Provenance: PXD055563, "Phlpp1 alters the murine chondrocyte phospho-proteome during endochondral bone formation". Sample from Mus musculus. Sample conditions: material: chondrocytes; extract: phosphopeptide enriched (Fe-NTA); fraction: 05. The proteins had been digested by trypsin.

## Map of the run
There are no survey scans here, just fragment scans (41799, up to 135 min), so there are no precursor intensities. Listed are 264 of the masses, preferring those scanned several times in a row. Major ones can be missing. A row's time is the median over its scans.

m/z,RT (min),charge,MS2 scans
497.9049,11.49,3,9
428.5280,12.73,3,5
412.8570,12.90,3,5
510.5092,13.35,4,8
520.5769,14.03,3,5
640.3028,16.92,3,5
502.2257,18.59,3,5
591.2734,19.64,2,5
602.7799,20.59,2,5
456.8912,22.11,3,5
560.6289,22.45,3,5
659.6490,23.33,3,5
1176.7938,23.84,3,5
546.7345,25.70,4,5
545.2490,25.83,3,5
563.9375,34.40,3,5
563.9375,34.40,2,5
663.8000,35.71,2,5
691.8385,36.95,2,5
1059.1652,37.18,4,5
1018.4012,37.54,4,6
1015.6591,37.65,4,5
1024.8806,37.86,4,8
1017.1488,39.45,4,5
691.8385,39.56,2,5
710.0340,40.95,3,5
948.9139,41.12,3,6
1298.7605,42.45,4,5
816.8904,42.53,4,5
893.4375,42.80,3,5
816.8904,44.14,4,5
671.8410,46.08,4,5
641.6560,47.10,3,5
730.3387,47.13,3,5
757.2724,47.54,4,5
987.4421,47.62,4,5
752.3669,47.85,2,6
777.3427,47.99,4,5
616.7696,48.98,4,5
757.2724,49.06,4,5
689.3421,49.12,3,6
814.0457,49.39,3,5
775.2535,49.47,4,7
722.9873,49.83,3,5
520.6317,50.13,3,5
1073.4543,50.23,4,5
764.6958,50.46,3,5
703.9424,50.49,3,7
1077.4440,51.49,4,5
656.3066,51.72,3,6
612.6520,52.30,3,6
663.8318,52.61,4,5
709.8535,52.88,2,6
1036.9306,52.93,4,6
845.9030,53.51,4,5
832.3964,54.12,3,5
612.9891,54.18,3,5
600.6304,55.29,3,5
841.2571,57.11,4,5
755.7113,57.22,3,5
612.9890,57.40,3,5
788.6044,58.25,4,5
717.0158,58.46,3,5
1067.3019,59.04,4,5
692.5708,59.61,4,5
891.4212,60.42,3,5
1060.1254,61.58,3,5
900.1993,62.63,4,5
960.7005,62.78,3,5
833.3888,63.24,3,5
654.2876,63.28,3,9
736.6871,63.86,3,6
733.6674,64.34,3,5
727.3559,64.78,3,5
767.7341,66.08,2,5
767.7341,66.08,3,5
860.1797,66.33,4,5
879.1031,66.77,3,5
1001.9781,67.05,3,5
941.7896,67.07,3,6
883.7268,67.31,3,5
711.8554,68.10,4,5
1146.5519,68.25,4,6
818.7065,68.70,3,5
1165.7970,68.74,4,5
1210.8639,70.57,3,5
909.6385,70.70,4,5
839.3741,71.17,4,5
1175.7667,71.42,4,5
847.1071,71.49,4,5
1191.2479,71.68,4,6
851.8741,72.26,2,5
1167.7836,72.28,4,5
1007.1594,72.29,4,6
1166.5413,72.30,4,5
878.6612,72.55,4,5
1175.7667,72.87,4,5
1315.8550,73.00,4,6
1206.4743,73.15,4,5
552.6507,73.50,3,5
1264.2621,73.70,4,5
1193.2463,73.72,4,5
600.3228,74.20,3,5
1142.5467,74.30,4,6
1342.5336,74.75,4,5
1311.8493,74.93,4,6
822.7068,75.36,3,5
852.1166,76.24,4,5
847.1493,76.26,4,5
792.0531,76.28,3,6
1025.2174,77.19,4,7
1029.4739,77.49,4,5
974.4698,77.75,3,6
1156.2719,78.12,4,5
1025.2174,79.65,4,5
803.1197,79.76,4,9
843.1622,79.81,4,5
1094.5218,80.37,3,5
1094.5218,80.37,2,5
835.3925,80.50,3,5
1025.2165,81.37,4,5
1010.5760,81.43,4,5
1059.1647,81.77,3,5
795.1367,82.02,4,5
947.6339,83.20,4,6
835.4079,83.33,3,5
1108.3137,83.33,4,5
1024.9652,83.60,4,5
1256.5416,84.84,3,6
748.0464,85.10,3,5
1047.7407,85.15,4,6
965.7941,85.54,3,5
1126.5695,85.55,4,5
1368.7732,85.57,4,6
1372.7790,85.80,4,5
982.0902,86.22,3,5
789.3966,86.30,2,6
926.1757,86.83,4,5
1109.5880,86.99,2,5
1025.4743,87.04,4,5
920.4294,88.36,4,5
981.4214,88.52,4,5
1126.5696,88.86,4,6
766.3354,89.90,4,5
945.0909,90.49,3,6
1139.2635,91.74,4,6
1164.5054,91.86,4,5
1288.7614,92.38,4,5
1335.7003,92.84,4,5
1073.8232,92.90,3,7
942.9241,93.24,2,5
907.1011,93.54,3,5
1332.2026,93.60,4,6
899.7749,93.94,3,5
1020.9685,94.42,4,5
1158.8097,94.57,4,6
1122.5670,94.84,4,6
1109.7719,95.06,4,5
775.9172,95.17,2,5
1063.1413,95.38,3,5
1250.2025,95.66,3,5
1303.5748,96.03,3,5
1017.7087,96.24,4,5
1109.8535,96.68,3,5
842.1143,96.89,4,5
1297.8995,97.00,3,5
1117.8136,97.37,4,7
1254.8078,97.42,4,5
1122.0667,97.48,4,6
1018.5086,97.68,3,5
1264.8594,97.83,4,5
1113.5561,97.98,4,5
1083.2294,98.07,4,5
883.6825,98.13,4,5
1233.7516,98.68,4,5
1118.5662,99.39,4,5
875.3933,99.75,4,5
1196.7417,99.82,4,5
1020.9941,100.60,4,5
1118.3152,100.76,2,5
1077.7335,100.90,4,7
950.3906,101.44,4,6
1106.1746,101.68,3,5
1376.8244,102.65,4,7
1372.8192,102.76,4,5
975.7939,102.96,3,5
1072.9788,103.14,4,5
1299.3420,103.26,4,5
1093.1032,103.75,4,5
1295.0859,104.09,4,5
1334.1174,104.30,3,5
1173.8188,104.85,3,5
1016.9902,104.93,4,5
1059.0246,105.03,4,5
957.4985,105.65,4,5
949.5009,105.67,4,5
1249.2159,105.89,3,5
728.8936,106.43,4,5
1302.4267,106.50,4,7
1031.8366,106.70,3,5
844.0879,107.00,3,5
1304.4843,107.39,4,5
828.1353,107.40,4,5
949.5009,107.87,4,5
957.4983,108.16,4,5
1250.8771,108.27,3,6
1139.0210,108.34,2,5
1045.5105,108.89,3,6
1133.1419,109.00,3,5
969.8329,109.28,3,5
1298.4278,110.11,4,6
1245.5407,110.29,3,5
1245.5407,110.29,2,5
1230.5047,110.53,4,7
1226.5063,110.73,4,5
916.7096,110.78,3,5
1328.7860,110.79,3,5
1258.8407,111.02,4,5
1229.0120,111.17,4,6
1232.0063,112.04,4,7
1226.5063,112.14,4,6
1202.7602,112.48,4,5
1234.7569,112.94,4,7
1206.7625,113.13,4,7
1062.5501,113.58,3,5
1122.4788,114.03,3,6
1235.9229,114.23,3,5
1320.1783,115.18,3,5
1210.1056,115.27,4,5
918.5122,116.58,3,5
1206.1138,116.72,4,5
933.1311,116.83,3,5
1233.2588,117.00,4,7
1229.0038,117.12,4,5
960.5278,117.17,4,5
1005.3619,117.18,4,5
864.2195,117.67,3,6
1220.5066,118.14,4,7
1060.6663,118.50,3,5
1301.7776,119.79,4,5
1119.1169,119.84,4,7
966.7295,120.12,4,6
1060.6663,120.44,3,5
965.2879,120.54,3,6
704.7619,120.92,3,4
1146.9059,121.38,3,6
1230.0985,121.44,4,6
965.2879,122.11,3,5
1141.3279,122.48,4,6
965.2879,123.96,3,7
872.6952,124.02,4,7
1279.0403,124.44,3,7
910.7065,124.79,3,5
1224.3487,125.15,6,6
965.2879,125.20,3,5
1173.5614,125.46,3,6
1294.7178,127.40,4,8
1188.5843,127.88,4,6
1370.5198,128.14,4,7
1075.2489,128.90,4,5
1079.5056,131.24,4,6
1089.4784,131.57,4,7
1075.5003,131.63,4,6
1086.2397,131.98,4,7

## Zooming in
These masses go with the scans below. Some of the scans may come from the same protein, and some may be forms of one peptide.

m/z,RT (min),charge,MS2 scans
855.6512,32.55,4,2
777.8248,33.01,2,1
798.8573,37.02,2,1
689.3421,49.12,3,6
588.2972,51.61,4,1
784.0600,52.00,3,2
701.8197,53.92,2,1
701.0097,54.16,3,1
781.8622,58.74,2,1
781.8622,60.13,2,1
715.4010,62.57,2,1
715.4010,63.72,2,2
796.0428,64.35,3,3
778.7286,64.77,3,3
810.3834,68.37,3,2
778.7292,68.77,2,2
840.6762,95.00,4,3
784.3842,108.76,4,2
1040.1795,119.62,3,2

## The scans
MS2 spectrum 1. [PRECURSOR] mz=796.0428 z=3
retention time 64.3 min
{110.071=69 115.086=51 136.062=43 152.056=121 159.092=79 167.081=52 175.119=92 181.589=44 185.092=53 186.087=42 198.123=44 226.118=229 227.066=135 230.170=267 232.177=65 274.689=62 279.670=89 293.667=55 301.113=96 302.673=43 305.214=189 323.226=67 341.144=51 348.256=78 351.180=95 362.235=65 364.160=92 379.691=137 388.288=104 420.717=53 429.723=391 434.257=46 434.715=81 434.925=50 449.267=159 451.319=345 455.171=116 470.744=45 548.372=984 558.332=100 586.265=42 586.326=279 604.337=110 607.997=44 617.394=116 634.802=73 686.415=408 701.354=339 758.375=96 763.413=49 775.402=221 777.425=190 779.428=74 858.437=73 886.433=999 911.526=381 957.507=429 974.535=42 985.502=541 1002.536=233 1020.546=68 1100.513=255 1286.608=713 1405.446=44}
Match: (+304.21)-GSHN(+0.98)GQVWDPQC(+57.02)S(+79.97)PK(+304.21)
Estimated confidence: 90%
Source protein: Lysine-specific demethylase 2A (Kdm2a, P59997)
Labelled peaks:
ion	m/z
y1+	451.319
y2+	548.372
y2++	274.689
y6+	1100.513
b1+	362.235
b2+	449.267
b3+	586.326
b3++	293.667
b4+	701.354
b4++	351.180
b5+	758.375
b5++	379.691
b6+	886.433
b7+	985.502
b9+	1286.608
y3-H3PO4+	617.394
y4-H3PO4+	777.425
y6-H3PO4+	1002.536
b6-H2O++	434.715
b9-H2O++	634.802
a3+	558.332
a6+	858.437
a7+	957.507
internal GQ	186.087
internal PQ-CO	198.123
internal PQ	226.118
internal N(+0.98)GQ	301.113
internal DPQ	341.144
immonium H	110.071
immonium W	159.092
cleaved tag	305.214

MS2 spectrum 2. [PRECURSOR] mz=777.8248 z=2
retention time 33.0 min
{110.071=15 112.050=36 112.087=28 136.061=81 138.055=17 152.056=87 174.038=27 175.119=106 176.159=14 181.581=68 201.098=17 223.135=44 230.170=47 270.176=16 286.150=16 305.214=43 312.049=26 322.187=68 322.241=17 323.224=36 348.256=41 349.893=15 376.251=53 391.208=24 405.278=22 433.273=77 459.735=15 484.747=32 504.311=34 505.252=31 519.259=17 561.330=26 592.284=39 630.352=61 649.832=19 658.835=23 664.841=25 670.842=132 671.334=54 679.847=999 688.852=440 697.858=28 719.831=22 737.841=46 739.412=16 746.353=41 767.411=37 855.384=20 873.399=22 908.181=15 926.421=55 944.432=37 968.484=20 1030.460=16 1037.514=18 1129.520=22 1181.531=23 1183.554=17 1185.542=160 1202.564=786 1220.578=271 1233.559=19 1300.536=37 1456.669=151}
Match: (+304.21)-QAGS(+79.97)HSNS(+79.97)FR
Estimated confidence: 90%
Source protein: Receptor-type tyrosine-protein phosphatase alpha (Ptpra, P18052)
Labelled peaks:
ion	m/z
y1+	175.119
y2+	322.187
b1+	433.273
b2+	504.311
b3+	561.330
y3-H3PO4+	391.208
y4-H3PO4+	505.252
y5-H3PO4+	592.284
b4-H3PO4+	630.352
b5-H3PO4+	767.411
b7-H3PO4+	968.484
b7-H3PO4++	484.747
a1+	405.278
immonium H	110.071
immonium R-NH3	112.087
cleaved tag	305.214

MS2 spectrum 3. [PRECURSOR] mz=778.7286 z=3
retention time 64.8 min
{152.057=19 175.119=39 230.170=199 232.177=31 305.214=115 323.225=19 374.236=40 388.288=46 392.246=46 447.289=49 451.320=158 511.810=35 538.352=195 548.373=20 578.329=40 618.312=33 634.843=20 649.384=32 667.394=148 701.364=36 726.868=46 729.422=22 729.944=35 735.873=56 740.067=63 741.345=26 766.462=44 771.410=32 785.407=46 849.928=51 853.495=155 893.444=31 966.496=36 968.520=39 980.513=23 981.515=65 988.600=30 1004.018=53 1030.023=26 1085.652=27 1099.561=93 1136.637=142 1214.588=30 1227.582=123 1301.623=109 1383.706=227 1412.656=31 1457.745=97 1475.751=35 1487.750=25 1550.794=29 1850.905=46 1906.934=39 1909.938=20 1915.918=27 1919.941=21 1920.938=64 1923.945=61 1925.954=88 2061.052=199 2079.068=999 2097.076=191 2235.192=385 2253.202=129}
Match: (+304.21)-SK(+304.21)S(+79.97)EDMDSVESK(+304.21)
Estimated confidence: 90%
Lower-ranked matches: (+304.21)-S(+79.97)K(+304.21)SEDMDSVESK(+304.21) 10%
These differ only in where the modification sits.
Source protein: Activating transcription factor 7-interacting protein 1 (Atf7ip, Q7TT18)
Labelled peaks, assuming the first:
ion	m/z
y1+	451.320
y2+	538.352
y3+	667.394
y4+	766.462
y5+	853.495
y6+	968.520
y7+	1099.561
y8+	1214.588
b1+	392.246
b5++	618.312
b7++	741.345
y3-H2O+	649.384
y10-H3PO4+	1412.656
b3-H3PO4++	447.289
b4-H3PO4++	511.810
b6-H3PO4++	634.843
b7-H3PO4+	1383.706
b8-H3PO4++	735.873
b9-H3PO4++	785.407
b10-H3PO4++	849.928
b11-H3PO4++	893.444
cleaved tag	305.214

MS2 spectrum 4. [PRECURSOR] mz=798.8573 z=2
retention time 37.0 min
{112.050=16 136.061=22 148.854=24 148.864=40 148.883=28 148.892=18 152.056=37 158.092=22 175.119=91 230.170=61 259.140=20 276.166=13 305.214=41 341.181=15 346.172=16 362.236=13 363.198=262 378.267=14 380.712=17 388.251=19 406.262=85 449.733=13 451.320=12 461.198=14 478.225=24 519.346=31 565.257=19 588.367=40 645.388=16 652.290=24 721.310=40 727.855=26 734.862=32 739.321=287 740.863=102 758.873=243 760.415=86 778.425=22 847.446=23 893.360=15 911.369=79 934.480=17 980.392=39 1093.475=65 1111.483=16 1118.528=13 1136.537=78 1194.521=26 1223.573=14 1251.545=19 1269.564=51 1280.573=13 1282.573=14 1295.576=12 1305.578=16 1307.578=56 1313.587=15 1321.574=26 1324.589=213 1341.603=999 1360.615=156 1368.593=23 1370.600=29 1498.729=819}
Match: (+304.21)-TLS(+79.97)GDSSSDSTR
Estimated confidence: 99%
Source protein: Lysine-specific demethylase 2A (Kdm2a, P59997)
Labelled peaks:
ion	m/z
y1+	175.119
y2+	276.166
y3+	363.198
y4+	478.225
y5+	565.257
y6+	652.290
y7+	739.321
y9+	911.369
b1+	406.262
b2+	519.346
y1-NH3+	158.092
y2-NH3+	259.140
y3-NH3+	346.172
y4-NH3+	461.198
y7-H2O+	721.310
y9-H2O+	893.360
y10-H3PO4+	980.392
y11-H3PO4+	1093.475
b3-H3PO4+	588.367
b4-H3PO4+	645.388
b5-H3PO4+	760.415
b6-H3PO4+	847.446
b7-H3PO4+	934.480
b9-H3PO4+	1136.537
b10-H3PO4+	1223.573
a1+	378.267
cleaved tag	305.214

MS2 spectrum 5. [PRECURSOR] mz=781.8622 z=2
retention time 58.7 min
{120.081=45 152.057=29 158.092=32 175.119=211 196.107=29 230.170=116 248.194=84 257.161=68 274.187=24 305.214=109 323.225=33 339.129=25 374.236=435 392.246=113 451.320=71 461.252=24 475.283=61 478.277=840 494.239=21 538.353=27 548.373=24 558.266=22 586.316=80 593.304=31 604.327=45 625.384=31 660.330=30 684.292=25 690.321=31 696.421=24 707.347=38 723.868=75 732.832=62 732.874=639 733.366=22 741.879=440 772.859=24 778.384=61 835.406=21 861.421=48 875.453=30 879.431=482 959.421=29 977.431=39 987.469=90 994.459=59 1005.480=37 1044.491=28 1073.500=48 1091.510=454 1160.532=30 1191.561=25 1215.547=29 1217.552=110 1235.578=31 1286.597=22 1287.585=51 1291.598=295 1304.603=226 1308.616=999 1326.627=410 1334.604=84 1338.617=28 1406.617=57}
Match: (+304.21)-S(+79.97)PDTANDGFVR
Estimated confidence: 99%
Source protein: Heterogeneous nuclear ribonucleoprotein H (Hnrnph1, O35737) (or a close relative)
Labelled peaks:
ion	m/z
y1+	175.119
y2+	274.187
y4+	478.277
y5+	593.304
y6+	707.347
y7+	778.384
y8+	879.431
y9+	994.459
y10+	1091.510
b3+	684.292
y1-NH3+	158.092
y2-NH3+	257.161
y4-NH3+	461.252
y6-NH3+	690.321
y8-H2O+	861.421
y9-NH3+	977.431
y10-H2O+	1073.500
b3-H3PO4+	586.316
b7-H3PO4+	987.469
b8-H3PO4+	1044.491
b9-H3PO4+	1191.561
p-H3PO4++	732.874
p-H2O++	772.859
immonium F	120.081
cleaved tag	305.214

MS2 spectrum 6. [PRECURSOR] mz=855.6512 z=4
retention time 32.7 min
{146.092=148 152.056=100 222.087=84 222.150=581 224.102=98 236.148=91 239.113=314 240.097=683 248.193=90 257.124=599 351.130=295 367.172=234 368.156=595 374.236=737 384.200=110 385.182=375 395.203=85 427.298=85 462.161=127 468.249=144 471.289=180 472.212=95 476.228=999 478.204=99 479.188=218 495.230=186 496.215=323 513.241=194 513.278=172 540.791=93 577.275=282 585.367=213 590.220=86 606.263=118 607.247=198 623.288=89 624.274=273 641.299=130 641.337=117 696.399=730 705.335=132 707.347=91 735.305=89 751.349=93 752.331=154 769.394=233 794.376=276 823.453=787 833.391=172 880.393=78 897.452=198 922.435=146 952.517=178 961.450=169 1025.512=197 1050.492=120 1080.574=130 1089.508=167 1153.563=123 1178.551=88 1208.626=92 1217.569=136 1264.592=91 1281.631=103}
Match: (+304.21)-S(+79.97)PPQQQQQQQQQQQQQQQQQTPGM(+15.99)R
Estimated confidence: 75%
Lower-ranked matches: (+304.21)-S(+79.97)PPQQQQQQQQQQQQQQQQQTP(+15.99)GMR 20%
These differ only in where the modification sits.
Source protein: Rho GTPase-activating protein 17 (Arhgap17, Q3UIA2)
Labelled peaks, assuming the first:
ion	m/z
y4+	476.228
y5+	577.275
y6+	705.335
y7+	833.391
y8+	961.450
y9+	1089.508
y10+	1217.569
b1+	472.212
b4+	794.376
b5+	922.435
b6+	1050.492
b7+	1178.551
y5-CH4SO+	513.278
y6-CH4SO+	641.337
y7-CH4SO+	769.394
y8-CH4SO+	897.452
y9-CH4SO+	1025.512
y10-CH4SO+	1153.563
y11-CH4SO+	1281.631
b2-H3PO4+	471.289
b4-H3PO4+	696.399
b6-H3PO4+	952.517
b7-H3PO4+	1080.574
b8-H3PO4+	1208.626
internal QQQ	385.182
internal QQQQ	513.241
internal PPQQQQ	707.347

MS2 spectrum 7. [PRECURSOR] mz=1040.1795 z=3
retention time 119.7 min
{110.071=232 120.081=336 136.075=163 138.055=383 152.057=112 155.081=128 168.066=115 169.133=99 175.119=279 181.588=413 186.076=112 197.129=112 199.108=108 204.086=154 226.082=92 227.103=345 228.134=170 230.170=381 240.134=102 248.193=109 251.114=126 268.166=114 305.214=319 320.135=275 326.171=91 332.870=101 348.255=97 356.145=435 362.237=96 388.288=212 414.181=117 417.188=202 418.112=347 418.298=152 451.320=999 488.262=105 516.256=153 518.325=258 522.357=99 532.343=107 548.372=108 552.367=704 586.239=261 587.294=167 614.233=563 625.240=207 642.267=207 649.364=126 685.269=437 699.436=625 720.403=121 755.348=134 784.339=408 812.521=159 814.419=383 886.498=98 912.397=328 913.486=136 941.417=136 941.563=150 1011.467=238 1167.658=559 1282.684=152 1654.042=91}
Match: (+42.01)-AHS(+79.97)PVAVQVPGMQNNIADPEELFTK(+304.21)
Estimated confidence: 99%
Source protein: Serine/threonine-protein kinase 26 (Stk26, Q99JT2)
Labelled peaks:
ion	m/z
y1+	451.320
y2+	552.367
y3+	699.436
y4+	812.521
y5+	941.563
y7+	1167.658
y8+	1282.684
b2+	251.114
b3+	418.112
b5+	614.233
b6+	685.269
b7+	784.339
b8+	912.397
b9+	1011.467
b3-H3PO4+	320.135
b4-H3PO4+	417.188
b5-H3PO4+	516.256
b6-H3PO4+	587.294
b8-H3PO4+	814.419
b9-H3PO4+	913.486
a5+	586.239
internal PG	155.081
internal PV-CO	169.133
internal PV	197.129
internal PE-CO	199.108
internal PE	227.103
internal VQ	228.134
internal PVA	268.166
internal PEE	356.145
internal PGMQ	414.181
internal PGMQNN	642.267
immonium H	110.071
immonium F	120.081
cleaved tag	305.214

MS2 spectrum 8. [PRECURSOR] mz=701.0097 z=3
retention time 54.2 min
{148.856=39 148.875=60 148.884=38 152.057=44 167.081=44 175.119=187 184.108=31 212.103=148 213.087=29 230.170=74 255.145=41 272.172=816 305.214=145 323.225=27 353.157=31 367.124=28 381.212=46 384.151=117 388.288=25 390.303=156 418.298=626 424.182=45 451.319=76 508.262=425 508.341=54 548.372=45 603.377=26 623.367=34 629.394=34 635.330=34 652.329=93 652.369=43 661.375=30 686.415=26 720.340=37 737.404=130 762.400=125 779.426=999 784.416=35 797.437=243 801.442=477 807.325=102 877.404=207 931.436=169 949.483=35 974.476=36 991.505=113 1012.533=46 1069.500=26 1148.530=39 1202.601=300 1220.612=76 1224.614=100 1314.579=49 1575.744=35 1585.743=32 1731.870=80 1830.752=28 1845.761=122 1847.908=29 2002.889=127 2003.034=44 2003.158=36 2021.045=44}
Match: (+304.21)-LPNGDPNPDPGGRGT(+79.97)PR
Estimated confidence: 99%
Source protein: TSC22 domain family protein 4 (Tsc22d4, Q9EQN3)
Labelled peaks:
ion	m/z
y1+	175.119
y2+	272.172
y8+	877.404
b1+	418.298
b3+	629.394
b4+	686.415
b5+	801.442
b7+	1012.533
b9+	1224.614
y2-NH3+	255.145
y8-H3PO4+	779.426
y10-H3PO4+	991.505
y12-H3PO4+	1202.601
y16-H3PO4+	1585.743
b5-NH3+	784.416
b15-H3PO4+	1731.870
a1+	390.303
internal PN-CO	184.108
internal PN	212.103
internal DP	213.087
internal PNGD	384.151
internal DPNP	424.182
cleaved tag	305.214

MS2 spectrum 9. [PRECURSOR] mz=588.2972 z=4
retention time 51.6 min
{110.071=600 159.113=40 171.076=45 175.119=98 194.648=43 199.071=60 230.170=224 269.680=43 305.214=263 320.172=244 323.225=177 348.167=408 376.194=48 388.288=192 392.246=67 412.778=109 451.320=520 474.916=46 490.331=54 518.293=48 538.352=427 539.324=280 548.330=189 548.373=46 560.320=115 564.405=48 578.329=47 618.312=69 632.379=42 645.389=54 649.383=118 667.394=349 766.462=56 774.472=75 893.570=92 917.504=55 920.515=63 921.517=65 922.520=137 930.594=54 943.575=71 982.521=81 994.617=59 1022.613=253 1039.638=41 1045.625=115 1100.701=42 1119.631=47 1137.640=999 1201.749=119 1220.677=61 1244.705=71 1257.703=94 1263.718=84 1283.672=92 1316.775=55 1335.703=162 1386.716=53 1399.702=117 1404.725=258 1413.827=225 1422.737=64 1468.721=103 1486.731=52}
Compared with scan 3, the neutral mass is about 16.00 Da heavier. Shared peaks include scan 3's b1+, b5++, y1+, y2+, y3+ and y4+.
Match: (+304.21)-SK(+304.21)S(+79.97)EDM(+15.99)DSVESK(+304.21)
Estimated confidence: 90%
Lower-ranked matches: (+304.21)-SK(+304.21)SEDM(+15.99)DS(+79.97)VESK(+304.21) 5%
These differ only in where the modification sits.
Source protein: Activating transcription factor 7-interacting protein 1 (Atf7ip, Q7TT18)
Labelled peaks, assuming the first:
ion	m/z
y1+	451.320
y2+	538.352
y2++	269.680
y3+	667.394
y4+	766.462
b1+	392.246
b2++	412.778
b5++	618.312
y3-H2O+	649.383
b3-H3PO4+	893.570
b4-H3PO4+	1022.613
b5-H3PO4+	1137.640
b7-H3PO4+	1399.702
b8-H3PO4+	1486.731
cleaved tag	305.214

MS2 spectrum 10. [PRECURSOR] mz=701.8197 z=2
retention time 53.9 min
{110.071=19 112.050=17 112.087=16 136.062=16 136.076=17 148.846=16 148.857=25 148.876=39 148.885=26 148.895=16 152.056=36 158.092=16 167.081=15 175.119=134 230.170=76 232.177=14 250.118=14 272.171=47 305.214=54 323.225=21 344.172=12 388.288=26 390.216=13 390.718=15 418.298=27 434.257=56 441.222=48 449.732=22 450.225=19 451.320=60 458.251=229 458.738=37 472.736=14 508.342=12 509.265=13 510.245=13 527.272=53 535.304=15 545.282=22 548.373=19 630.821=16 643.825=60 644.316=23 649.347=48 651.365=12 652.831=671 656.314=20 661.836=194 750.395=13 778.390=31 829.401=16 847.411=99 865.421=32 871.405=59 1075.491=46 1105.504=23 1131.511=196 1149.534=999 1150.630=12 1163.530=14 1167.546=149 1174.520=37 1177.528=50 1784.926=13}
Match: (+304.21)-ETNES(+79.97)PWR
Estimated confidence: 99%
Source protein: Glucocorticoid receptor (Nr3c1, P06537)
Labelled peaks:
ion	m/z
y1+	175.119
y3+	458.251
b1+	434.257
b2+	535.304
b3+	649.347
b4+	778.390
y1-NH3+	158.092
y2-NH3+	344.172
y3-NH3+	441.222
y4-H3PO4+	527.272
y5-H3PO4+	656.314
y7-H3PO4+	871.405
b5-H3PO4+	847.411
a4+	750.395
p-H3PO4++	652.831
immonium R-NH3	112.087
cleaved tag	305.214

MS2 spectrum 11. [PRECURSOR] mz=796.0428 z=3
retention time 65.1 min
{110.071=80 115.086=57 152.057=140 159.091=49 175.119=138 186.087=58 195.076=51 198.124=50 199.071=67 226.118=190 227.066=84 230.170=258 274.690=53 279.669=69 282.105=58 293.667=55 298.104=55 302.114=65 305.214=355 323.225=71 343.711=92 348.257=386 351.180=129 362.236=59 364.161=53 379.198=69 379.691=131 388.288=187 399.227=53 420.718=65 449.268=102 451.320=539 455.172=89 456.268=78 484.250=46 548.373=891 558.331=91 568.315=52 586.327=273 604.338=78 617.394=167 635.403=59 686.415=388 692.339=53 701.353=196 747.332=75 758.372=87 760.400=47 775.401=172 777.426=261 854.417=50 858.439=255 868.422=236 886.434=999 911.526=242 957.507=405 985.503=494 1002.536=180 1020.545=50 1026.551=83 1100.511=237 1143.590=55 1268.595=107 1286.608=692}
The same precursor as scan 1. The peaks in common include scan 1's b5++, b6+, b7+, b9+, y1+, y2+, y2++ and y6+.
Match: (+304.21)-GSHN(+0.98)GQVWDPQC(+57.02)S(+79.97)PK(+304.21)
Estimated confidence: 90%
Source protein: Lysine-specific demethylase 2A (Kdm2a, P59997)
Labelled peaks:
ion	m/z
y1+	451.320
y2+	548.373
y2++	274.690
y6+	1100.511
b1+	362.236
b2+	449.268
b3+	586.327
b3++	293.667
b4+	701.353
b4++	351.180
b5+	758.372
b5++	379.691
b6+	886.434
b7+	985.503
b9+	1286.608
b10++	692.339
y3-H3PO4+	617.394
y4-H3PO4+	777.426
y6-H3PO4+	1002.536
b3-H2O+	568.315
b6-H2O+	868.422
b7-H2O++	484.250
b9-H2O+	1268.595
a3+	558.331
a6+	858.439
a7+	957.507
internal GQ	186.087
internal PQ-CO	198.124
internal PQ	226.118
internal WD	302.114
immonium H	110.071
immonium W	159.091
cleaved tag	305.214

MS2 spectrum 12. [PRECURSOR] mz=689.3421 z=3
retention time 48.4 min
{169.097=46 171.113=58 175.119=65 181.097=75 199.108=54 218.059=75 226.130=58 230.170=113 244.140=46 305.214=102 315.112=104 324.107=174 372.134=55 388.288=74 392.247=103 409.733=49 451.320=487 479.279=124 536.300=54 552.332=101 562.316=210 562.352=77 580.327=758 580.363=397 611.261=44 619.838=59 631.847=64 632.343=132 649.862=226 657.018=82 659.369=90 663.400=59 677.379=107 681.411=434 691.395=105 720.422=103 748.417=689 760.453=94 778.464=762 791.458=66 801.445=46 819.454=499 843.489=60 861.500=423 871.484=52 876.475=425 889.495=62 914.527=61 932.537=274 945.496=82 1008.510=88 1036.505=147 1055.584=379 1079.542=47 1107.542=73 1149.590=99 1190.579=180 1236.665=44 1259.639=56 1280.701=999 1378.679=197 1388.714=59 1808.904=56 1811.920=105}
Match: (+304.21)-SSTPAAGC(+57.02)AT(+79.97)PTEK(+304.21)
Estimated confidence: 99%
Source protein: Glucocorticoid receptor (Nr3c1, P06537)
Labelled peaks:
ion	m/z
y1+	451.320
y2+	580.363
y3+	681.411
y4+	778.464
b1+	392.247
b2+	479.279
b3+	580.327
b4+	677.379
b5+	748.417
b6+	819.454
b7+	876.475
b8+	1036.505
b9+	1107.542
y2-H2O+	562.352
y3-H2O+	663.400
y4-H2O+	760.453
y5-H3PO4+	861.500
y6-H3PO4+	932.537
y8-H3PO4+	1149.590
y11-H3PO4+	1388.714
b3-H2O+	562.316
b4-H2O+	659.369
b6-H2O+	801.445
b10-H3PO4+	1190.579
a3+	552.332
a5+	720.422
a6+	791.458
a8+	1008.510
a9+	1079.542
internal PA	169.097
internal TP-CO	171.113
internal TP-H2O	181.097
internal TP	199.108
internal GC(+57.02)	218.059
cleaved tag	305.214

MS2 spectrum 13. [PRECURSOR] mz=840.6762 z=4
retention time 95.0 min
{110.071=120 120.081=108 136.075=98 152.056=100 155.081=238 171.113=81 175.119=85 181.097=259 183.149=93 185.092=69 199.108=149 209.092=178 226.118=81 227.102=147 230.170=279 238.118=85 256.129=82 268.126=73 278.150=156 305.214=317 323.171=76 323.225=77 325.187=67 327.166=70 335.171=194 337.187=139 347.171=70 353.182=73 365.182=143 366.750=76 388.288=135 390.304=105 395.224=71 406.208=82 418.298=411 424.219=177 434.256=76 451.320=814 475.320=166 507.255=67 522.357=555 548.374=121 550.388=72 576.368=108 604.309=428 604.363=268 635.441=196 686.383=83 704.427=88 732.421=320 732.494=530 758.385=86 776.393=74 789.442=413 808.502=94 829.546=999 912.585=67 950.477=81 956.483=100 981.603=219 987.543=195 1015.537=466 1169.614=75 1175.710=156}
Match: (+304.21)-LGEQGPEPGPTPPQTPT(+79.97)PPST(+79.97)PPLAK(+304.21)
Estimated confidence: 25%
Lower-ranked matches: (+304.21)-LGEQGPEPGPT(+79.97)PPQTPTPPST(+79.97)PPLAK(+304.21) 15%; (+304.21)-LGEQGPEPGPTPPQT(+79.97)PTPPST(+79.97)PPLAK(+304.21) 15%; (+304.21)-LGEQGPEPGPT(+79.97)PPQT(+79.97)PTPPSTPPLAK(+304.21) 10%
These differ only in where the modification sits.
Source protein: Rho GTPase-activating protein 17 (Arhgap17, Q3UIA2), if the peptide is right
Labelled peaks, assuming the first:
ion	m/z
y1+	451.320
y2+	522.357
y3+	635.441
y4+	732.494
y4++	366.750
y5+	829.546
b1+	418.298
b2+	475.320
b3+	604.363
b4+	732.421
b5+	789.442
b7+	1015.537
b9+	1169.614
y6-H3PO4+	912.585
a1+	390.304
a3+	576.368
a4+	704.427
a7+	987.543
internal GP	155.081
internal PT-CO	171.113
internal PT-H2O	181.097
internal PS	185.092
internal PT	199.108
internal PE-H2O	209.092
internal PQ	226.118
internal PE	227.102
internal GPT-H2O	238.118
internal GPT	256.129
internal PPQ	323.171
internal PQT	327.166
internal PGPT	353.182
internal TPPQ	424.219
cleaved tag	305.214

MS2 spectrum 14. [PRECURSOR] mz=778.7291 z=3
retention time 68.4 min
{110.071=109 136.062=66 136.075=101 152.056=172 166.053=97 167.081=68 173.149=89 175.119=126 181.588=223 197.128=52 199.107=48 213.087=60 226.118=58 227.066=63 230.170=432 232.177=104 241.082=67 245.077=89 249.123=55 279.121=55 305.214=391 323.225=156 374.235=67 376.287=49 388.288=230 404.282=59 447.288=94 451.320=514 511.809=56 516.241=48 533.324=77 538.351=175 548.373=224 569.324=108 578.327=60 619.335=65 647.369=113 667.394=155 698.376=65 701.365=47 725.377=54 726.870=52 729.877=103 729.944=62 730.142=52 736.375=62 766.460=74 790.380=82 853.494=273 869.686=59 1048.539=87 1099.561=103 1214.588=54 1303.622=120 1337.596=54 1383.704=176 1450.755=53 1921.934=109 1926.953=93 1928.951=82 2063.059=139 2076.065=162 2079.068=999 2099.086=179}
Same precursor as scan 3, but 4 min later. A modification may sit on another residue here, which would move the fragments between the two sites. The peaks in common include that scan's y1+, y2+, y3+, y4+, y5+, y7+ and y8+.
Match: (+304.21)-S(+79.97)K(+304.21)SEDMDSVESK(+304.21)
Estimated confidence: 80%
Lower-ranked matches: (+304.21)-SK(+304.21)S(+79.97)EDMDSVESK(+304.21) 15%
These differ only in where the modification sits.
Source protein: Activating transcription factor 7-interacting protein 1 (Atf7ip, Q7TT18)
Labelled peaks, assuming the first:
ion	m/z
y1+	451.320
y2+	538.351
y3+	667.394
y4+	766.460
y5+	853.494
y7+	1099.561
y8+	1214.588
b3-H3PO4++	447.288
b4-H3PO4++	511.809
b5-H3PO4++	569.324
b7-H3PO4+	1383.704
cleaved tag	305.214

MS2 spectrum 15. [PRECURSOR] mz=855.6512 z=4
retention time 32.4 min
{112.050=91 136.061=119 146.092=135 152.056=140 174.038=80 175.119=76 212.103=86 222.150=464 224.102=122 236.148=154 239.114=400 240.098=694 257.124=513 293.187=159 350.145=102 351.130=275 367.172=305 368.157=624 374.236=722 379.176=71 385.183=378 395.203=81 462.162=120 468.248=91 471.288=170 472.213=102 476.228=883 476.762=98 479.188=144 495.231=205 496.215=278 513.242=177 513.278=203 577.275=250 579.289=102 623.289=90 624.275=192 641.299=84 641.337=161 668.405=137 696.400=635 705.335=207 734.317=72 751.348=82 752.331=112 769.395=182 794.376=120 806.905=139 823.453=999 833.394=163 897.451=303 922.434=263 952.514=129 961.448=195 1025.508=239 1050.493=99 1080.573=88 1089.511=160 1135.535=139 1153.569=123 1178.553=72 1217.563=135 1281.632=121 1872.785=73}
Match: (+304.21)-S(+79.97)PPQQQQQQQQQQQQQQQQQTPGM(+15.99)R
Estimated confidence: 95%
Source protein: Rho GTPase-activating protein 17 (Arhgap17, Q3UIA2)
Labelled peaks:
ion	m/z
y1+	175.119
y3+	379.176
y4+	476.228
y5+	577.275
y6+	705.335
y7+	833.394
y8+	961.448
y9+	1089.511
y10+	1217.563
b1+	472.213
b4+	794.376
b5+	922.434
b6+	1050.493
b7+	1178.553
y5-CH4SO+	513.278
y6-CH4SO+	641.337
y7-CH4SO+	769.395
y8-CH4SO+	897.451
y9-CH4SO+	1025.508
y10-CH4SO+	1153.569
y11-CH4SO+	1281.632
b2-H3PO4+	471.288
b4-H3PO4+	696.400
b6-H3PO4+	952.514
b7-H3PO4+	1080.573
internal QQQ	385.183
internal QQQQ	513.242
internal PPQQQ	579.289

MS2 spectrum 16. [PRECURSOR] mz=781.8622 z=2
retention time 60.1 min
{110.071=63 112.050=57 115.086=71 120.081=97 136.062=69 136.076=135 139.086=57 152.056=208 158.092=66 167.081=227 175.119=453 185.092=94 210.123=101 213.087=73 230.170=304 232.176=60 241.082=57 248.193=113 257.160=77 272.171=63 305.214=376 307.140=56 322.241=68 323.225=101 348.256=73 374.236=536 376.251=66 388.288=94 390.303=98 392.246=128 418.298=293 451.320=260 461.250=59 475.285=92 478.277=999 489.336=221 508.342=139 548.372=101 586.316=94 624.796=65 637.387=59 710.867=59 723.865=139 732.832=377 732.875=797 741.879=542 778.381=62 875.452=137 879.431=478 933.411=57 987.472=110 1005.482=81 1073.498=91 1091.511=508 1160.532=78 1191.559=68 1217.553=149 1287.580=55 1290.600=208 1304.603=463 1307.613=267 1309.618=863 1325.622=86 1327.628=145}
The same precursor as scan 5. The peaks in common include that scan's y1+, y4+, y7+, y8+ and y10+.
Match: (+304.21)-S(+79.97)PDTANDGFVR
Estimated confidence: 99%
Source protein: Heterogeneous nuclear ribonucleoprotein H (Hnrnph1, O35737) (or a close relative)
Labelled peaks:
ion	m/z
y1+	175.119
y4+	478.277
y7+	778.381
y8+	879.431
y10+	1091.511
y1-NH3+	158.092
y2-NH3+	257.160
y4-NH3+	461.250
y10-H2O+	1073.498
b3-H3PO4+	586.316
b7-H3PO4+	987.472
b9-H3PO4+	1191.559
p-H3PO4++	732.875
immonium F	120.081
cleaved tag	305.214

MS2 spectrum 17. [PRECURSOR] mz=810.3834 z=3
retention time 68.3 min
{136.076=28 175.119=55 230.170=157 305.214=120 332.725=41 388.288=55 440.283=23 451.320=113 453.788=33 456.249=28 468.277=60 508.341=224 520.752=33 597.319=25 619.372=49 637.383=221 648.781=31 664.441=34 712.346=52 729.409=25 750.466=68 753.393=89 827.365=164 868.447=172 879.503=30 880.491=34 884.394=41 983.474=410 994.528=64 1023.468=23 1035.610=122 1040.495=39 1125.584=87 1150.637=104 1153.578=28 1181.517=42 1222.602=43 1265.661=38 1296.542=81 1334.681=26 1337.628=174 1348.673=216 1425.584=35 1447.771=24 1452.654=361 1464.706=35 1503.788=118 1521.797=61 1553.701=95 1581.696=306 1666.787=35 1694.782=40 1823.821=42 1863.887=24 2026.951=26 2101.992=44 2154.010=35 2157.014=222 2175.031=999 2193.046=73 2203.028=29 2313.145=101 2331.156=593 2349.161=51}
Match: (+304.21)-RYEDDGIS(+79.97)DDEIEGK(+304.21)
Estimated confidence: 90%
Source protein: Lysine-specific demethylase 2A (Kdm2a, P59997)
Labelled peaks:
ion	m/z
y1+	451.320
y2+	508.341
y3+	637.383
y4+	750.466
y5+	879.503
y6+	994.528
b4+	868.447
b5+	983.474
b6+	1040.495
b6++	520.752
b7+	1153.578
y3-H2O+	619.372
b6-NH3+	1023.468
b8-H3PO4+	1222.602
b9-H3PO4+	1337.628
b10-H3PO4+	1452.654
b11-H3PO4+	1581.696
b12-H3PO4+	1694.782
b13-H3PO4+	1823.821
a7+	1125.584
immonium Y	136.076
cleaved tag	305.214

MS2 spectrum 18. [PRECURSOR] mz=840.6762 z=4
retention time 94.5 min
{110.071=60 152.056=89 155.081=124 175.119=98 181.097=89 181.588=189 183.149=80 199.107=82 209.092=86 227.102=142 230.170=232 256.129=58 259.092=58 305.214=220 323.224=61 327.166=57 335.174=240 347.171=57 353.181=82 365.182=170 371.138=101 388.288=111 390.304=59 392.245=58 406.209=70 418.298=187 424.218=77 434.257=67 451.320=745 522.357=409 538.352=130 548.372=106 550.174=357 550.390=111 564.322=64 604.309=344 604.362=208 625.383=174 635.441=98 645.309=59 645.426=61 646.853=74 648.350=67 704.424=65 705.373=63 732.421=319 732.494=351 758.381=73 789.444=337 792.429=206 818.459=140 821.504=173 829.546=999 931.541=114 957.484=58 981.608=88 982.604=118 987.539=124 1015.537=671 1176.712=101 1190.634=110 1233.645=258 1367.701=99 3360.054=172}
Match: (+304.21)-LGEQGPEPGPTPPQT(+79.97)PT(+79.97)PPSTPPLAK(+304.21)
Estimated confidence: 30%
Lower-ranked matches: (+304.21)-LGEQGPEPGPTPPQTPT(+79.97)PPST(+79.97)PPLAK(+304.21) 15%; (+304.21)-LGEQGPEPGPTPPQT(+79.97)PTPPST(+79.97)PPLAK(+304.21) 10%; (+304.21)-LGEQGPEPGPTPPQTPT(+79.97)PPS(+79.97)TPPLAK(+304.21) 10%
These differ only in where the modification sits.
Source protein: Rho GTPase-activating protein 17 (Arhgap17, Q3UIA2), if the peptide is right
Labelled peaks, assuming the first:
ion	m/z
y1+	451.320
y2+	522.357
y3+	635.441
y4+	732.494
y5+	829.546
b1+	418.298
b3+	604.362
b4+	732.421
b5+	789.444
b7+	1015.537
b11+	1367.701
a1+	390.304
a4+	704.424
a7+	987.539
internal GP	155.081
internal PT-H2O	181.097
internal PT	199.107
internal PE-H2O	209.092
internal PE	227.102
internal GPT	256.129
internal PGPT	353.181
internal TPPQ	424.218
cleaved tag	305.214

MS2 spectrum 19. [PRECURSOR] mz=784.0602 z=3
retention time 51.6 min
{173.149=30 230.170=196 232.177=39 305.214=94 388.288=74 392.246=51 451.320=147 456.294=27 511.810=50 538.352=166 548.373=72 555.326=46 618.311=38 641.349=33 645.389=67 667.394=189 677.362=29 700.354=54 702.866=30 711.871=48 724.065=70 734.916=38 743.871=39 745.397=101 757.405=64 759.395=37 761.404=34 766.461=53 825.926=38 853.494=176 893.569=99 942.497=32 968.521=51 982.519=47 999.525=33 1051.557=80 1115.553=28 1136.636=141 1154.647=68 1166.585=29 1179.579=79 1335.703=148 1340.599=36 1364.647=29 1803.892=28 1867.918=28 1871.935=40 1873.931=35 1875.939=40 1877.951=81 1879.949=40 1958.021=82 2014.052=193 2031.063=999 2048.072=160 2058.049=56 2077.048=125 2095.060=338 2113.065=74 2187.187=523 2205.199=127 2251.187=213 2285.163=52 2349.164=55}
Same neutral mass as scan 9, at another charge and at about the same time. The peaks in common include scan 9's b1+, b5++, y1+, y2+, y3+ and y4+.
Match: (+304.21)-SK(+304.21)S(+79.97)EDM(+15.99)DSVESK(+304.21)
Estimated confidence: 95%
Source protein: Activating transcription factor 7-interacting protein 1 (Atf7ip, Q7TT18)
Labelled peaks:
ion	m/z
y1+	451.320
y2+	538.352
y3+	667.394
y4+	766.461
y5+	853.494
y6+	968.521
y7+	1115.553
b1+	392.246
b5++	618.311
y7-CH4SO+	1051.557
y8-CH4SO+	1166.585
b3-H3PO4+	893.569
b4-H3PO4++	511.810
b6-H2O+	1364.647
b7-H3PO4++	700.354
b8-H3PO4++	743.871
cleaved tag	305.214

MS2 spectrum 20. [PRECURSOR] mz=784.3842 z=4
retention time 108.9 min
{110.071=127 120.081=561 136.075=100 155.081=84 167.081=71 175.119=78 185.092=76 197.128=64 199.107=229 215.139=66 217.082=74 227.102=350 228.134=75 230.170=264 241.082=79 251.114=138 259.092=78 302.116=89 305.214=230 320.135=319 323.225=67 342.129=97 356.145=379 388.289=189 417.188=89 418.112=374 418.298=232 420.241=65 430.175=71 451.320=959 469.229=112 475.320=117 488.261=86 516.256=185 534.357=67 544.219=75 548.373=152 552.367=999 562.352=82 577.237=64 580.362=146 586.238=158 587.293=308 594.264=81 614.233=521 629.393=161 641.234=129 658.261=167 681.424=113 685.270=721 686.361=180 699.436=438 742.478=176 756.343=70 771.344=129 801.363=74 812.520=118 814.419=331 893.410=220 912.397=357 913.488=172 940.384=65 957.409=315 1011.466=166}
Relative to scan 7, this peptide measures about 15.99 Da heavier. The peaks in common include scan 7's b5+, b6+, b8+, b9+, y1+, y2+, y3+ and y4+.
Match: (+42.01)-AHS(+79.97)PVAVQVPGM(+15.99)QNNIADPEELFTK(+304.21)
Estimated confidence: 98%
Source protein: Serine/threonine-protein kinase 26 (Stk26, Q99JT2)
Labelled peaks:
ion	m/z
y1+	451.320
y2+	552.367
y3+	699.436
y4+	812.520
b2+	251.114
b3+	418.112
b5+	614.233
b6+	685.270
b8+	912.397
b9+	1011.466
y2-H2O+	534.357
y3-H2O+	681.424
b3-H3PO4+	320.135
b4-H3PO4+	417.188
b5-H3PO4+	516.256
b6-H3PO4+	587.293
b7-H3PO4+	686.361
b8-H3PO4+	814.419
b9-H3PO4+	913.488
a5+	586.238
internal PG	155.081
internal PV	197.128
internal PE-CO	199.107
internal PE	227.102
internal VQ	228.134
internal EE-H2O	241.082
internal EE	259.092
internal PGM(+15.99)	302.116
internal DPE	342.129
internal PEE	356.145
internal PGM(+15.99)Q	430.175
internal PEEL	469.229
internal PGM(+15.99)QN	544.219
internal PGM(+15.99)QNN	658.261
immonium H	110.071
immonium F	120.081
cleaved tag	305.214

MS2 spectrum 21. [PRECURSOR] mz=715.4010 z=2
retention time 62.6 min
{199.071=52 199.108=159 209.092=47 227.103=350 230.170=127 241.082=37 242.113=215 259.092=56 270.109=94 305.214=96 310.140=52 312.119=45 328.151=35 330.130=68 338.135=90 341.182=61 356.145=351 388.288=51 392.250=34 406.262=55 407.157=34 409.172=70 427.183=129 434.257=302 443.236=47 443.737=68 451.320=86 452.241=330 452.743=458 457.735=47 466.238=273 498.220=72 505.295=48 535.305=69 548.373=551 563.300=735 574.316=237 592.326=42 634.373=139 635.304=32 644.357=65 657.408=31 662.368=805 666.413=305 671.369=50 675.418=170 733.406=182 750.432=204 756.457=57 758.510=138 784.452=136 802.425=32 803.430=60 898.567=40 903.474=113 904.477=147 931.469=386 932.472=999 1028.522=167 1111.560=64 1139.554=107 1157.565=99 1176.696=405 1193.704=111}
Match: (+304.21)-EAS(+79.97)PLPK(+304.21)
Estimated confidence: 99%
Source protein: Zinc finger protein 532 (Znf532, Q6NXK2)
Labelled peaks:
ion	m/z
y1+	451.320
y2+	548.373
y4+	758.510
b1+	434.257
b2+	505.295
y6-H3PO4+	898.567
b3-H3PO4+	574.316
b4-H3PO4+	671.369
b5-H3PO4+	784.452
a1+	406.262
p-H3PO4++	666.413
cleaved tag	305.214

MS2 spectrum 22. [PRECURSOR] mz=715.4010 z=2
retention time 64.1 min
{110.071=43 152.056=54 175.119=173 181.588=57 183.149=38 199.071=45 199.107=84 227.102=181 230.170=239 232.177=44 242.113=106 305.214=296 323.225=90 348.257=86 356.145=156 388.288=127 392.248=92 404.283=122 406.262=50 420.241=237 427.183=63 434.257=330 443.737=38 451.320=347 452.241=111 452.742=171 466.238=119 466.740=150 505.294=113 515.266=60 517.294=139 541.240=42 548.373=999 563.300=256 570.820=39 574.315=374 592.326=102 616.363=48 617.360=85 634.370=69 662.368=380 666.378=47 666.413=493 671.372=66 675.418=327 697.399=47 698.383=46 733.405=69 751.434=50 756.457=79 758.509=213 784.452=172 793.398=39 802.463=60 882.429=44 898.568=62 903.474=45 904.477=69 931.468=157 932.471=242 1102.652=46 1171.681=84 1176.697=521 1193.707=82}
The same precursor as scan 21, but 2 min later. Shared peaks include scan 21's b1+, b2+, y1+, y2+ and y4+.
Match: (+304.21)-EAS(+79.97)PLPK(+304.21)
Estimated confidence: 99%
Source protein: Zinc finger protein 532 (Znf532, Q6NXK2)
Labelled peaks:
ion	m/z
y1+	451.320
y2+	548.373
y4+	758.509
b1+	434.257
b2+	505.294
b5+	882.429
y6-H3PO4+	898.568
b3-H3PO4+	574.315
b4-H3PO4+	671.372
b5-H3PO4+	784.452
a1+	406.262
p-H3PO4++	666.413
cleaved tag	305.214

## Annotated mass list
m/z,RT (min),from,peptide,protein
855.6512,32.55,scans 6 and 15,(+304.21)-S(+79.97)PPQQQQQQQQQQQQQQQQQTPGM(+15.99)R,Arhgap17
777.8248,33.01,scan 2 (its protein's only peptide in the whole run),(+304.21)-QAGS(+79.97)HSNS(+79.97)FR,Ptpra (rests on one peptide)
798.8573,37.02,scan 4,(+304.21)-TLS(+79.97)GDSSSDSTR,Kdm2a
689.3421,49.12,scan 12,(+304.21)-SSTPAAGC(+57.02)AT(+79.97)PTEK(+304.21),Nr3c1
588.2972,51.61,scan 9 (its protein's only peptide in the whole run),(+304.21)-SK(+304.21)S(+79.97)EDM(+15.99)DSVESK(+304.21) (site uncertain),Atf7ip (rests on one peptide)
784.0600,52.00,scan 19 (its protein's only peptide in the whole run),(+304.21)-SK(+304.21)S(+79.97)EDM(+15.99)DSVESK(+304.21),Atf7ip (rests on one peptide)
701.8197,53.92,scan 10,(+304.21)-ETNES(+79.97)PWR,Nr3c1
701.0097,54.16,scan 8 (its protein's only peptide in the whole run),(+304.21)-LPNGDPNPDPGGRGT(+79.97)PR,Tsc22d4 (rests on one peptide)
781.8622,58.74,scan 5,(+304.21)-S(+79.97)PDTANDGFVR,Hnrnph1 (or a close relative)
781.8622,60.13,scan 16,(+304.21)-S(+79.97)PDTANDGFVR,Hnrnph1 (or a close relative)
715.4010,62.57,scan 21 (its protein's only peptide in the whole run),(+304.21)-EAS(+79.97)PLPK(+304.21),Znf532 (rests on one peptide)
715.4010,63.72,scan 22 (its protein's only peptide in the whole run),(+304.21)-EAS(+79.97)PLPK(+304.21),Znf532 (rests on one peptide)
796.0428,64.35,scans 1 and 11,(+304.21)-GSHN(+0.98)GQVWDPQC(+57.02)S(+79.97)PK(+304.21),Kdm2a
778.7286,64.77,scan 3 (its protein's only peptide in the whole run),(+304.21)-SK(+304.21)S(+79.97)EDMDSVESK(+304.21) (site uncertain),Atf7ip (rests on one peptide)
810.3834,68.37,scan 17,(+304.21)-RYEDDGIS(+79.97)DDEIEGK(+304.21),Kdm2a
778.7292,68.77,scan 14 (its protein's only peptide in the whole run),(+304.21)-S(+79.97)K(+304.21)SEDMDSVESK(+304.21) (site uncertain),Atf7ip (rests on one peptide)
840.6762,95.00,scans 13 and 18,(+304.21)-LGEQGPEPGPTPPQT(+79.97)PT(+79.97)PPSTPPLAK(+304.21) (only a guess),"Arhgap17, if the peptide is right"
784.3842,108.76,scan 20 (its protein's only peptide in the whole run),(+42.01)-AHS(+79.97)PVAVQVPGM(+15.99)QNNIADPEELFTK(+304.21),Stk26 (rests on one peptide)
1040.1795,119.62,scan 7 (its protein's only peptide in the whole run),(+42.01)-AHS(+79.97)PVAVQVPGMQNNIADPEELFTK(+304.21),Stk26 (rests on one peptide)

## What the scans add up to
- Scans 1, 4, 11 and 17: 3 peptides of Lysine-specific demethylase 2A (Kdm2a, P59997). These scans cover residues 21-35 and 420-446 of its 1161 residues.
- Scans 10 and 12: 2 peptides of Glucocorticoid receptor (Nr3c1, P06537). These scans cover residues 159-172 and 225-232 of its 792 residues.